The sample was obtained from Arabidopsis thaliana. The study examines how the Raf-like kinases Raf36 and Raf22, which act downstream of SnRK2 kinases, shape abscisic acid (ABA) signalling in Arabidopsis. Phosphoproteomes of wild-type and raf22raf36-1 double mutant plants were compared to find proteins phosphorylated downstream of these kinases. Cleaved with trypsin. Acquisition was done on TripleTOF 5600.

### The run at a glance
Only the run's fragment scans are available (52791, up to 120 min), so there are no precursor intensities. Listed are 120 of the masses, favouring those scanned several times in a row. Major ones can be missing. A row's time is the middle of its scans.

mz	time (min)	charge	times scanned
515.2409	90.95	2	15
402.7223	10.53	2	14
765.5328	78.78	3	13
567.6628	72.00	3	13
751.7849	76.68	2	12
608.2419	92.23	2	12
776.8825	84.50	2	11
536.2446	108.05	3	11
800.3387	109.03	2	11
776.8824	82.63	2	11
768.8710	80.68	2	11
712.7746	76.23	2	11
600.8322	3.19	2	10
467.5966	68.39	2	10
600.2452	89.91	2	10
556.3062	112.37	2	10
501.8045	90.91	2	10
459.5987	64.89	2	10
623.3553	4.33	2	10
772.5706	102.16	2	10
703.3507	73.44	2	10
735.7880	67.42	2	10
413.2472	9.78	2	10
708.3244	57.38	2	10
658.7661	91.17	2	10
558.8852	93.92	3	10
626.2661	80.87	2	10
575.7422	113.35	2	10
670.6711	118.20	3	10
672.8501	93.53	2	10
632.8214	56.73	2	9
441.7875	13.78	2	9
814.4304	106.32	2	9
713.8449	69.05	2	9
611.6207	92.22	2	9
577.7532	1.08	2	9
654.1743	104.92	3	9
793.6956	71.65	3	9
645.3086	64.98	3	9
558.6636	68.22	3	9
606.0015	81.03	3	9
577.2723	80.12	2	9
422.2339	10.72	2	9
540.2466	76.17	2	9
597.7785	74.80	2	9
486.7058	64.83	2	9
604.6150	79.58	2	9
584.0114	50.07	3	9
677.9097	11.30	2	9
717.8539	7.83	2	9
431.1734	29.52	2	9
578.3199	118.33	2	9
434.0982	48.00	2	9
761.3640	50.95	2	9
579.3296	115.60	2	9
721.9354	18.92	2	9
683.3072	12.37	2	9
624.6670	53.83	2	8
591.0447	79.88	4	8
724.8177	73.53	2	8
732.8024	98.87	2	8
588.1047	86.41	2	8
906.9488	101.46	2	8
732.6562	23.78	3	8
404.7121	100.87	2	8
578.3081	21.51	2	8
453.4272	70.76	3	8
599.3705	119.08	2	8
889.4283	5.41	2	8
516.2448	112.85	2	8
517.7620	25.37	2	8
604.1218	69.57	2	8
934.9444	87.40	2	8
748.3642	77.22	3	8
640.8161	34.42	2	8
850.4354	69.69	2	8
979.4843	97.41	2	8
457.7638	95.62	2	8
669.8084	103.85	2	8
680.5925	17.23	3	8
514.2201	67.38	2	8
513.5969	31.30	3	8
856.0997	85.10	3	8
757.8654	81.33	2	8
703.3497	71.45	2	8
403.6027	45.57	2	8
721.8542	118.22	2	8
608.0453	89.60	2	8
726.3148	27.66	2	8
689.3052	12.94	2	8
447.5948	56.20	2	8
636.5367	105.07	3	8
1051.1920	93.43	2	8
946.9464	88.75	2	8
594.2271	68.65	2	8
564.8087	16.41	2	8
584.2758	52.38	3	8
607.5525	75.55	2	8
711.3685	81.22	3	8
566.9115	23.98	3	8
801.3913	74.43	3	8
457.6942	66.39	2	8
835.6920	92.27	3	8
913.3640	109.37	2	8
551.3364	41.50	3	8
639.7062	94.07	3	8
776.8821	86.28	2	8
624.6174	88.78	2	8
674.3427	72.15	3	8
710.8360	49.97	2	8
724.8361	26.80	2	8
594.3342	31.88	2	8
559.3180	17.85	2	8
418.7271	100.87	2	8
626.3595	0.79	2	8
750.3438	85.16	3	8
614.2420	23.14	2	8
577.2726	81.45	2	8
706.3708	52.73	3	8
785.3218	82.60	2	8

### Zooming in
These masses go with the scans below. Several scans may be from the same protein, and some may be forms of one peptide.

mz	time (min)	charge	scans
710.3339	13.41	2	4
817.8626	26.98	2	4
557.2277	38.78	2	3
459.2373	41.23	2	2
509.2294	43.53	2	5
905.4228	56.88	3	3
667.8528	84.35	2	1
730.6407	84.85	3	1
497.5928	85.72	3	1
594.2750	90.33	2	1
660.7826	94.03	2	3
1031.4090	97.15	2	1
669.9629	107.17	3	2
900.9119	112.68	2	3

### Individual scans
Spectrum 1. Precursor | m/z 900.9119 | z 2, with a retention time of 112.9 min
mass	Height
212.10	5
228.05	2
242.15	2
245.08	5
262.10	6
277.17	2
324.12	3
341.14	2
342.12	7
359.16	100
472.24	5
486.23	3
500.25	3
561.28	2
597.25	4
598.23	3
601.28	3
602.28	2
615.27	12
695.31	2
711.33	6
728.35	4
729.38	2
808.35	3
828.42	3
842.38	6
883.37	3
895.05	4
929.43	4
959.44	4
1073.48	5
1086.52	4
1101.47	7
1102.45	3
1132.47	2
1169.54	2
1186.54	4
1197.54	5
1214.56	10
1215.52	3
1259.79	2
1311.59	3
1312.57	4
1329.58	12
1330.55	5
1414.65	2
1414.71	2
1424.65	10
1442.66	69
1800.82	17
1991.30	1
Suggested sequence: DLQEEINSGDIDIPNE, 99%
Source protein: Large ribosomal subunit protein uL11x (RPL12C, Q9FF52)
Fragment ions:
- PN internal, 212.10
- y2-NH3, 245.08
- y2, 262.10
- y3-H2O, 341.14
- y3-NH3, 342.12
- y3, 359.16
- y4, 472.24
- b4, 486.23
- b5-H2O, 597.25
- b5-NH3, 598.23
- b5, 615.27
- b6-NH3, 711.33
- b6, 728.35
- b7, 842.38
- b8, 929.43
- y9, 959.44
- y10, 1073.48
- b10, 1101.47
- y11-NH3, 1169.54
- y11, 1186.54
- b11-NH3, 1197.54
- b11, 1214.56
- b12-H2O, 1311.59
- b12-NH3, 1312.57
- b12, 1329.58
- b13-H2O, 1424.65
- b13, 1442.66
- p, 1800.82

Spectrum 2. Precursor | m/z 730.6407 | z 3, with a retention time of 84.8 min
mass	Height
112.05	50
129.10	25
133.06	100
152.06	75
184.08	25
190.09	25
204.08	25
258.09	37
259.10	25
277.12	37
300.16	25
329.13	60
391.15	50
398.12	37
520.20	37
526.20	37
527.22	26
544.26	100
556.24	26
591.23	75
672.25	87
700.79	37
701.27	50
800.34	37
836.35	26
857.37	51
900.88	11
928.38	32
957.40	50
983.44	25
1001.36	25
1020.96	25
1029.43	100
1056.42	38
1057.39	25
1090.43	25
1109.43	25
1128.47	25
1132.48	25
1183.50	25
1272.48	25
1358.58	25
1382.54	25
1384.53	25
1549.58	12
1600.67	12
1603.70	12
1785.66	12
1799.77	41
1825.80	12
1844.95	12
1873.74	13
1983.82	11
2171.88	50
Suggested sequence: KSPC(cam)APSEGGEDGGAAQAEGGSGN, 90%
Source protein: AT5G64130 protein (MHJ24.11, A8MS32)
Fragment ions:
- y3-H2O, 259.10
- y3, 277.12
- y5, 391.15
- y6, 520.20
- b5, 544.26
- y7, 591.23
- b15^2, 700.79
- y8-H2O, 701.27
- b17^2, 800.34
- b8, 857.37
- b21^2, 957.40
- b23^2, 1029.43
- y13, 1090.43
- b15-H2O, 1382.54
- y18, 1549.58
- b19, 1799.77
- b22-NH3, 1983.82

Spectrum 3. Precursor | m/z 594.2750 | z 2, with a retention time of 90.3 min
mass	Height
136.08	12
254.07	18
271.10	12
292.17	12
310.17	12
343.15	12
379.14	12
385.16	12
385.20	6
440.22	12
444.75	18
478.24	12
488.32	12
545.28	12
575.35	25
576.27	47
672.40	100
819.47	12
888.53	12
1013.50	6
Suggested sequence: SNS(ph)FPSSILR, 75% or S(ph)NSFPSSILR, 15%
These differ only in where the modification sits.
Source protein: Uncharacterized protein At4g26450 (At4g26450, P0CB21)
Fragment ions (top candidate):
- b3-H3PO4, 271.10
- y8-H3PO4^2, 444.75
- y4, 488.32
- p-H3PO4^2, 545.28
- y5, 575.35
- y6, 672.40
- y7, 819.47

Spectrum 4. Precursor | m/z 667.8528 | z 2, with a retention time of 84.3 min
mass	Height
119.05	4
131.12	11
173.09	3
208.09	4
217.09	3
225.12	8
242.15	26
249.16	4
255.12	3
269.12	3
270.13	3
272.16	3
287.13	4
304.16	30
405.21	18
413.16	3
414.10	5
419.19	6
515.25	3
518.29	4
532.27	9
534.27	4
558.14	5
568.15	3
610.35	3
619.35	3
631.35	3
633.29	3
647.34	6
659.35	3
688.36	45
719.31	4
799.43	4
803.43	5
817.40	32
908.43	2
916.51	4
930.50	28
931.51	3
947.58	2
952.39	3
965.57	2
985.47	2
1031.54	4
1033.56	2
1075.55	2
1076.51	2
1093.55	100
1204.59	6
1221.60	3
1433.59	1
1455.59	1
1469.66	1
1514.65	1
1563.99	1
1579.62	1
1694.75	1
Suggested sequence: LQYLEGVIDER, 99%
Source protein: Lipoxygenase 2, chloroplastic (LOX2, P38418)
Fragment ions:
- b2-NH3, 225.12
- b2, 242.15
- y2-NH3, 287.13
- y2, 304.16
- b3, 405.21
- y3, 419.19
- y4-NH3, 515.25
- b4, 518.29
- y4, 532.27
- y5, 631.35
- b5, 647.34
- p-NH3^2, 659.35
- y6, 688.36
- b7, 803.43
- y7, 817.40
- b8, 916.51
- y8, 930.50
- b9, 1031.54
- y9-H2O, 1075.55
- y9-NH3, 1076.51
- y9, 1093.55
- y10-NH3, 1204.59
- y10, 1221.60

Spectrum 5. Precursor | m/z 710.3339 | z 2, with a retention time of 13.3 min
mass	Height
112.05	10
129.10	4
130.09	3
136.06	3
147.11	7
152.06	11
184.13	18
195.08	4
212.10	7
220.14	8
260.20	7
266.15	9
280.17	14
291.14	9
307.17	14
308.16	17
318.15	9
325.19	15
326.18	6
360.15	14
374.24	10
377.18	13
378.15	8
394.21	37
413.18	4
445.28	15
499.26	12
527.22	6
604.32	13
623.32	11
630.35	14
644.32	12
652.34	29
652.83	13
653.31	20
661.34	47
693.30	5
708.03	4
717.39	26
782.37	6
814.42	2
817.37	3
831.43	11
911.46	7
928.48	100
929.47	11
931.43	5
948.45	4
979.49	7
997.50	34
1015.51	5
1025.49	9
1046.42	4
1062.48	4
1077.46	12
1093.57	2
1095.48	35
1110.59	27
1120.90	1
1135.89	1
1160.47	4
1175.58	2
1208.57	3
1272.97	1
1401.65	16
Suggested sequence: NPLS(ph)PNSGQANLK, 99%
Source protein: Uncharacterized protein (AXX17_At3g44550, A0A178V8C7)
Fragment ions:
- y1-H2O, 129.10
- y1-NH3, 130.09
- y1, 147.11
- b2-NH3, 195.08
- b2, 212.10
- y2, 260.20
- b3-H2O, 307.17
- b3-NH3, 308.16
- b3, 325.19
- y3, 374.24
- b4-H3PO4, 394.21
- y4, 445.28
- y10-H3PO4^2, 499.26
- y12-H3PO4^2, 604.32
- y6, 630.35
- y12-H2O^2, 644.32
- y12^2, 653.31
- p-H3PO4^2, 661.34
- y7, 717.39
- y8-NH3, 814.42
- y8, 831.43
- y9-NH3, 911.46
- y9, 928.48
- b10-H3PO4, 948.45
- y10-H3PO4, 997.50
- b10, 1046.42
- b11-H3PO4, 1062.48
- y10-H2O, 1077.46
- y10, 1095.48
- y11-H3PO4, 1110.59
- b11, 1160.47
- b12-H3PO4, 1175.58
- y11, 1208.57

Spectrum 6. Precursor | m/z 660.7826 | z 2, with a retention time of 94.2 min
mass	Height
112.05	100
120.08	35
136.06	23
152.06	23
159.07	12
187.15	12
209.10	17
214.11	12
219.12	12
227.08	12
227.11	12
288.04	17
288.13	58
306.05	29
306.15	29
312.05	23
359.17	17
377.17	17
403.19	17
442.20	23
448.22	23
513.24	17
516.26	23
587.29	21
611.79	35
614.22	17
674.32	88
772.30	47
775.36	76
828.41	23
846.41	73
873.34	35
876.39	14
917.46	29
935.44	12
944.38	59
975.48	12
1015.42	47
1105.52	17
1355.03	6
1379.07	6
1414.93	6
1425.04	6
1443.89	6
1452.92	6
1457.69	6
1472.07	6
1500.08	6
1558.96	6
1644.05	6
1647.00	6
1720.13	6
Suggested sequence: ASFAATSANSAS(ph)R, 50% or ASFAATSANS(ph)ASR, 40%
These differ only in where the modification sits.
Source protein: SEC1 family transport protein SLY1 (SLY1, Q9SL48)
Fragment ions (top candidate):
- Imm-F, 120.08
- b3-H2O, 288.13
- b3, 306.15
- b4-H2O, 359.17
- b4, 377.17
- b5, 448.22
- y5-H3PO4, 516.26
- y6-H3PO4, 587.29
- p-H3PO4^2, 611.79
- y7-H3PO4, 674.32
- y7, 772.30
- y8-H3PO4, 775.36
- y9-H3PO4, 846.41
- y8, 873.34
- y10-H3PO4, 917.46
- y9, 944.38
- y10, 1015.42

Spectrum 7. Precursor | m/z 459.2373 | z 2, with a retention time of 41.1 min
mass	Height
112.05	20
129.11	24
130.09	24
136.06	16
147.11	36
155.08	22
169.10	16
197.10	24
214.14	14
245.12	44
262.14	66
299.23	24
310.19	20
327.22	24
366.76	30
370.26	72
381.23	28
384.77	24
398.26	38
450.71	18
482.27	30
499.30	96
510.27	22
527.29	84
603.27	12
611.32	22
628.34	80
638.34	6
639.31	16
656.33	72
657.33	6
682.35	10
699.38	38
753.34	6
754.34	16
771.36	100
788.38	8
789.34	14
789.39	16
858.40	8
Suggested sequence: RGLAEEDK, 95%
Source protein: Lipoxygenase 2, chloroplastic (LOX2, P38418)
Fragment ions:
- y1-NH3, 130.09
- y1, 147.11
- b2-NH3, 197.10
- y2-NH3, 245.12
- y2, 262.14
- b3-NH3, 310.19
- b3, 327.22
- a4, 370.26
- b4-NH3, 381.23
- b4, 398.26
- a5, 499.30
- b5-NH3, 510.27
- b5, 527.29
- a6, 628.34
- b6-H2O, 638.34
- b6-NH3, 639.31
- b6, 656.33
- b7-H2O, 753.34
- b7-NH3, 754.34
- b7, 771.36

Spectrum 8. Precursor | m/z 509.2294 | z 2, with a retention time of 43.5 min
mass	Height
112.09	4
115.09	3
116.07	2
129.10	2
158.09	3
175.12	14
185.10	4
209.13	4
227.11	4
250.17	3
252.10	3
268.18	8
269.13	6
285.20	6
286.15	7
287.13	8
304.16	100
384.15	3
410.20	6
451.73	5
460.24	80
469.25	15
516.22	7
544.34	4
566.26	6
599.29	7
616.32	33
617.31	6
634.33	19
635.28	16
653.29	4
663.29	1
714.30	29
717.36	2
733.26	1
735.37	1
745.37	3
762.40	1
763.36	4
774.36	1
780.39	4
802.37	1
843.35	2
Suggested sequence: KRS(ph)FDER, 99%
Source protein: Alkaline/neutral invertase CINV1 (CINV1, Q9LQF2) (or a close relative)
Fragment ions:
- y1-NH3, 158.09
- y1, 175.12
- b2-NH3, 268.18
- b2, 285.20
- y2-H2O, 286.15
- y2-NH3, 287.13
- y2, 304.16
- p-H3PO4^2, 460.24
- y4, 566.26
- b5-H3PO4, 616.32
- y5-H3PO4, 635.28
- b5, 714.30
- y5, 733.26
- b6-H3PO4, 745.37
- b6, 843.35

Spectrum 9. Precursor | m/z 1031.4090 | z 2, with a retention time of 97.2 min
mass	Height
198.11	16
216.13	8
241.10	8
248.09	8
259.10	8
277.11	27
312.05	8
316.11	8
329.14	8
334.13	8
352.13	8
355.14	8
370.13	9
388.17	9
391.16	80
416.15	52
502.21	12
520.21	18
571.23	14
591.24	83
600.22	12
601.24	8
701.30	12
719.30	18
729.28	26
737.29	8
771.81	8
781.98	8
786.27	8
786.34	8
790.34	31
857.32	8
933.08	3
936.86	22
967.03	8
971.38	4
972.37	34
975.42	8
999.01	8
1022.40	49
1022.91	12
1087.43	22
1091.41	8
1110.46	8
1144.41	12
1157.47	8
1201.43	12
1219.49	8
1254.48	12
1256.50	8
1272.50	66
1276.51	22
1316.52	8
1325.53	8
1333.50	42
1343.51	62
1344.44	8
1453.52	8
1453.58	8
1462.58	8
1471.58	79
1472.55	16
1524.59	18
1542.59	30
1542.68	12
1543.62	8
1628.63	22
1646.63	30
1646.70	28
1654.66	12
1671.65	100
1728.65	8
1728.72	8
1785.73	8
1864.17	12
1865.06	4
Relative to scan 2, this peptide measures about 128.10 Da lighter. The peaks in common include that scan's y3, y5 and y7. Shifted by that mass: scan 2's b5 to 416.15 (b4 here), b8 to 729.28 (b7 here), b19 to 1671.65 (b18 here).
Suggested sequence: SPC(cam)APSEGGEDGGAAQAEGGSGN, 99%
Source protein: AT5G64130 protein (MHJ24.11, A8MS32)
Fragment ions:
- y3, 277.11
- QAE internal, 329.14
- a4, 388.17
- y5, 391.16
- b4, 416.15
- y7, 591.24
- y8-H2O, 701.30
- y8, 719.30
- b7, 729.28
- y9, 790.34
- b10, 972.37
- y12, 975.42
- p-H2O^2, 1022.40
- p-NH3^2, 1022.91
- b12, 1144.41
- b13, 1201.43
- y14, 1219.49
- b14-H2O, 1254.48
- b14, 1272.50
- y15, 1276.51
- y16-NH3, 1316.52
- b15-H2O, 1325.53
- y16, 1333.50
- b15, 1343.51
- b16-H2O, 1453.58
- y17, 1462.58
- b16, 1471.58
- b17-H2O, 1524.59
- b17, 1542.59
- y19-H2O, 1628.63
- y19, 1646.63
- b18-NH3, 1654.66
- b18, 1671.65
- b19, 1728.65
- b20, 1785.73

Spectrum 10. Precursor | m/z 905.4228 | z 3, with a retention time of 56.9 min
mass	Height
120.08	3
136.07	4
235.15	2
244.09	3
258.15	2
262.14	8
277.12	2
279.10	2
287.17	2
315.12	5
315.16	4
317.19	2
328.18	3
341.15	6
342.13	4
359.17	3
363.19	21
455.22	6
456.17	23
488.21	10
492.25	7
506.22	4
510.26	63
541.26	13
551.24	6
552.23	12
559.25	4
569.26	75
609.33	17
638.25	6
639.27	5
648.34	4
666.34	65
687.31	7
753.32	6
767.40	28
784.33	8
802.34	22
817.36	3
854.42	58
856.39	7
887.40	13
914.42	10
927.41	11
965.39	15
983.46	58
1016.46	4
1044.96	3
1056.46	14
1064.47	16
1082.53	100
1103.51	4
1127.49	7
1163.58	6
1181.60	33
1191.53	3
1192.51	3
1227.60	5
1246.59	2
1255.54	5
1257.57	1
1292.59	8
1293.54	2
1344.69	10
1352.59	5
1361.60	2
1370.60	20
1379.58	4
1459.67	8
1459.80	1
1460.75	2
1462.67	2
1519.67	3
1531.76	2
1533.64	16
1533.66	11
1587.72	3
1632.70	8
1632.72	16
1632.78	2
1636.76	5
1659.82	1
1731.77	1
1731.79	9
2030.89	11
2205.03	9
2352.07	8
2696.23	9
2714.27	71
Suggested sequence: NPEDIPW(kyn)AEAGADYVVESTGVFTDK, 85% or something else, 15%
Source protein: Glyceraldehyde-3-phosphate dehydrogenase GAPC1, cytosolic (GAPC1, P25858)
Fragment ions:
- Imm-F, 120.08
- Imm-Y, 136.07
- y2, 262.14
- b3, 341.15
- PED internal, 342.13
- PW(kyn)A internal, 359.17
- y3, 363.19
- PEDI internal, 455.22
- b4, 456.17
- PW(kyn)AE internal, 488.21
- y4-H2O, 492.25
- y4, 510.26
- a5, 541.26
- b5-H2O, 551.24
- b5-NH3, 552.23
- b5, 569.26
- y5, 609.33
- y6-H2O, 648.34
- y6, 666.34
- y7, 767.40
- y8, 854.42
- b7, 856.39
- b8, 927.41
- y9, 983.46
- y19-NH3^2, 1016.46
- b9, 1056.46
- y10, 1082.53
- b10, 1127.49
- y11-H2O, 1163.58
- y11, 1181.60
- b12, 1255.54
- y12, 1344.69
- b13-H2O, 1352.59
- b13, 1370.60
- y13, 1459.67
- b14, 1533.64
- b15, 1632.72
- b16, 1731.79
- b19-H2O, 2030.89
- b21, 2205.03
- b22, 2352.07

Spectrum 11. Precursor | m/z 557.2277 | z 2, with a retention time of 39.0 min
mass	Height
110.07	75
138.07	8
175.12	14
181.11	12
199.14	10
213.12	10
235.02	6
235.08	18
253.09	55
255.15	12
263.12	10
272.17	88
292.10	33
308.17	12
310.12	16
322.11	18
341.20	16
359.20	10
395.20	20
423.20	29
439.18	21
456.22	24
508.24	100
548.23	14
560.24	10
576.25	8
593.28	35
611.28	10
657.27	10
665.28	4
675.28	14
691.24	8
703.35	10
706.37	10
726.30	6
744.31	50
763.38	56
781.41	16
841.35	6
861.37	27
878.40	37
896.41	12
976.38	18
Suggested sequence: HDGIHDS(ph)PR, 99%
Source protein: Alkaline/neutral invertase CINV1 (CINV1, Q9LQF2)
Fragment ions:
- Imm-H, 110.07
- y1, 175.12
- b2-H2O, 235.08
- b2, 253.09
- y2-NH3, 255.15
- y2, 272.17
- b3-H2O, 292.10
- GIH internal, 308.17
- b3, 310.12
- y3-H3PO4, 341.20
- a4, 395.20
- b4, 423.20
- y4-H3PO4, 456.22
- p-H3PO4^2, 508.24
- p-H2O^2, 548.23
- y5-H3PO4, 593.28
- b6-H2O, 657.27
- b6, 675.28
- y5, 691.24
- y6-H3PO4, 706.37
- b7-H3PO4, 744.31
- y7-H3PO4, 763.38
- b8-H3PO4, 841.35
- y7, 861.37
- y8-H3PO4, 878.40
- y8, 976.38

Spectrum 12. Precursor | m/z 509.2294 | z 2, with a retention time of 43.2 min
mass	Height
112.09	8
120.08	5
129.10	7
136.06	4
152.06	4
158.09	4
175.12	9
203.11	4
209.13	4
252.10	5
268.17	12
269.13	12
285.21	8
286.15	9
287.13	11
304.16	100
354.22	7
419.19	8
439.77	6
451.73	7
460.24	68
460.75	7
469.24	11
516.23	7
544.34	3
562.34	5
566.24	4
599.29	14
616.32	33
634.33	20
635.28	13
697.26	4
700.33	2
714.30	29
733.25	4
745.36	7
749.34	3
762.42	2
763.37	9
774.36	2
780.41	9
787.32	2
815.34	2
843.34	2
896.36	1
Same precursor as scan 8 and at about the same time. The peaks in common include that scan's b5, b6, y1, y2 and y5.
Suggested sequence: KRS(ph)FDER, 98%
Source protein: Alkaline/neutral invertase CINV1 (CINV1, Q9LQF2) (or a close relative)
Fragment ions:
- Imm-R-NH3, 112.09
- Imm-F, 120.08
- y1-NH3, 158.09
- y1, 175.12
- b2-NH3, 268.17
- y2-H2O, 286.15
- y2-NH3, 287.13
- y2, 304.16
- y3, 419.19
- p-H3PO4^2, 460.24
- b5-H3PO4, 616.32
- y5-H3PO4, 635.28
- b5-NH3, 697.26
- b5, 714.30
- y5, 733.25
- b6-H3PO4, 745.36
- b6, 843.34

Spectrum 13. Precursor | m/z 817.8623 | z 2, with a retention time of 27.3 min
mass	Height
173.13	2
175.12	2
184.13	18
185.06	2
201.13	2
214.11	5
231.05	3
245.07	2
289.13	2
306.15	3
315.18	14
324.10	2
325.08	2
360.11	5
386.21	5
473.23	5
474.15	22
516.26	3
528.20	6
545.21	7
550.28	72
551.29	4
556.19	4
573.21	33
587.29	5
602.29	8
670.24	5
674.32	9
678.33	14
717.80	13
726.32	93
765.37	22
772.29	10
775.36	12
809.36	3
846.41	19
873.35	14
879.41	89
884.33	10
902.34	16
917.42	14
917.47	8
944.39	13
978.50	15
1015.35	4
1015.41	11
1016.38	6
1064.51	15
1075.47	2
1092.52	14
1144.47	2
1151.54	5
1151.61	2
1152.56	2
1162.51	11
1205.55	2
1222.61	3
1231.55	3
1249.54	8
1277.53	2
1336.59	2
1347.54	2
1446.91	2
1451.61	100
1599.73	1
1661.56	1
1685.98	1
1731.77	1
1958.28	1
Suggested sequence: SLNASFAATSANSAS(ph)R, 75% or SLNASFAATSANS(ph)ASR, 20%
These differ only in where the modification sits.
Source protein: SEC1 family transport protein SLY1 (SLY1, Q9SL48)
Fragment ions (top candidate):
- a2, 173.13
- y3-H3PO4, 315.18
- b4, 386.21
- b5, 473.23
- y5-H3PO4, 516.26
- y6-H3PO4, 587.29
- b6-H2O, 602.29
- b7-NH3, 674.32
- y14^2, 717.80
- y7, 772.29
- y8-H3PO4, 775.36
- p-NH3^2, 809.36
- b9-NH3, 846.41
- y8, 873.35
- y9, 944.39
- y10, 1015.41
- y11-H3PO4, 1064.51
- y11-H2O, 1144.47
- y12-H3PO4, 1151.54
- y11, 1162.51
- b13-NH3, 1205.55
- y12, 1249.54

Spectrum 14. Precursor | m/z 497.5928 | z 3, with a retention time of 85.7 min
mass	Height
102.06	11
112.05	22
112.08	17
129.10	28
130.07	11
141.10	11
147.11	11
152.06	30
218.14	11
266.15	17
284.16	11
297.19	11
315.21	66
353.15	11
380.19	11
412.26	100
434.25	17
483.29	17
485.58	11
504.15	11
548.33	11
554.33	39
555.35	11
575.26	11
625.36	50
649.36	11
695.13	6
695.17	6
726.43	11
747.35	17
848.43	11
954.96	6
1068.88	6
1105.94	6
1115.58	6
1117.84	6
Suggested sequence: IKS(ph)PSATTAAAPPAK, 80% or IKSPS(ph)ATTAAAPPAK, 5%
These differ only in where the modification sits.
Source protein: Probable transcription factor At1g61730 (At1g61730, Q9SYA9)
Fragment ions (top candidate):
- y1-H2O, 129.10
- y3, 315.21
- y4, 412.26
- y5, 483.29
- y6, 554.33
- b5-H2O, 575.26
- y7, 625.36
- y8, 726.43
- b7-H2O, 747.35

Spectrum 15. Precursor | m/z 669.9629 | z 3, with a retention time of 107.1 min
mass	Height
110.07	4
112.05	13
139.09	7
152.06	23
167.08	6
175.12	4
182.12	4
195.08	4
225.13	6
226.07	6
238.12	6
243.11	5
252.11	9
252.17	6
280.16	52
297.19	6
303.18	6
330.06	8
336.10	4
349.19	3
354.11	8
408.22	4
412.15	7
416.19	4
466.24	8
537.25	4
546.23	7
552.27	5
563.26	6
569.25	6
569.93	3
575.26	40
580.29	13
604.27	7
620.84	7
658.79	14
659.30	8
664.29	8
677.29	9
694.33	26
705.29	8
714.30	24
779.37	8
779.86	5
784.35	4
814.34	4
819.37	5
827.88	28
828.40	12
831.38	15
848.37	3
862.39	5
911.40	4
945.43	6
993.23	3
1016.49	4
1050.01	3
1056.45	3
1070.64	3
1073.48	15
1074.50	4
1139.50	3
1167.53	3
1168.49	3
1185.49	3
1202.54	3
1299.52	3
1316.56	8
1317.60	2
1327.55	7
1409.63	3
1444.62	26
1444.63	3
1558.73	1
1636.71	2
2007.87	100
Suggested sequence: VSS(ph)PLQNEGANHNNYGAR, 98%
Source protein: Uncharacterized protein (AXX17_At3g44550, A0A178V8C7)
Fragment ions:
- Imm-H, 110.07
- GAN internal, 243.11
- y3, 303.18
- b3-H2O, 336.10
- b3, 354.11
- y4, 466.24
- y10^2, 537.25
- b5-H2O, 546.23
- y5-NH3, 563.26
- y5, 580.29
- y12^2, 658.79
- p-NH3^3, 664.29
- y6-NH3, 677.29
- y6, 694.33
- y13-NH3^2, 714.30
- y14^2, 779.37
- y15-NH3^2, 819.37
- y15^2, 827.88
- y7, 831.38
- y16-H3PO4^2, 862.39
- y16^2, 911.40
- y8, 945.43
- y10-NH3, 1056.45
- y10, 1073.48
- y11-NH3, 1185.49
- y11, 1202.54
- y12, 1316.56
- y13, 1444.63
- p, 2007.87

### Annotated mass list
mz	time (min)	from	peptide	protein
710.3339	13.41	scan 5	NPLS(ph)PNSGQANLK	Uncharacterized protein (A0A178V8C7)
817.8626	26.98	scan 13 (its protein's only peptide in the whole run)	SLNASFAATSANSAS(ph)R (site uncertain)	SLY1 (rests on one peptide)
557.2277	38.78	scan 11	HDGIHDS(ph)PR	CINV1
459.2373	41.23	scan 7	RGLAEEDK	LOX2
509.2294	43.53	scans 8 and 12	KRS(ph)FDER	CINV1 (or a close relative)
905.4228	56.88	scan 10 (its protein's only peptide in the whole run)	NPEDIPW(kyn)AEAGADYVVESTGVFTDK	GAPC1 (rests on one peptide)
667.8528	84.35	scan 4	LQYLEGVIDER	LOX2
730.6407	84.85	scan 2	KSPC(cam)APSEGGEDGGAAQAEGGSGN	MHJ24.11
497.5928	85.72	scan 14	IKS(ph)PSATTAAAPPAK (site uncertain)	At1g61730
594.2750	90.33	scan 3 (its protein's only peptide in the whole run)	SNS(ph)FPSSILR (site uncertain)	At4g26450 (rests on one peptide)
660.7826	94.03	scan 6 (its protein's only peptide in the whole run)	ASFAATSANSAS(ph)R (site uncertain)	SLY1 (rests on one peptide)
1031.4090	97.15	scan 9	SPC(cam)APSEGGEDGGAAQAEGGSGN	MHJ24.11
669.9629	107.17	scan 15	VSS(ph)PLQNEGANHNNYGAR	Uncharacterized protein (A0A178V8C7)
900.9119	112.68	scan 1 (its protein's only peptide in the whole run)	DLQEEINSGDIDIPNE	RPL12C (rests on one peptide)

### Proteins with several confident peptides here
- Scans 2 and 9: 2 peptides of AT5G64130 protein (MHJ24.11, A8MS32). These scans cover residues 117-140 of its 140 residues.
- Scans 4 and 7: 2 peptides of Lipoxygenase 2, chloroplastic (LOX2, P38418). These scans cover residues 644-651 and 847-857 of its 896 residues.
- Scans 5 and 15: 2 peptides of Uncharacterized protein (AXX17_At3g44550, A0A178V8C7). These scans cover residues 365-382 and 1468-1480 of its 2221 residues.
- Scans 6 and 13: 2 peptides of SEC1 family transport protein SLY1 (SLY1, Q9SL48). These scans cover residues 466-481 of its 627 residues.
- Scans 8, 11 and 12: 2 peptides of Alkaline/neutral invertase CINV1 (CINV1, Q9LQF2). These scans cover residues 37-43 and 55-63 of its 551 residues. 1 of the peptides could also come from a close relative.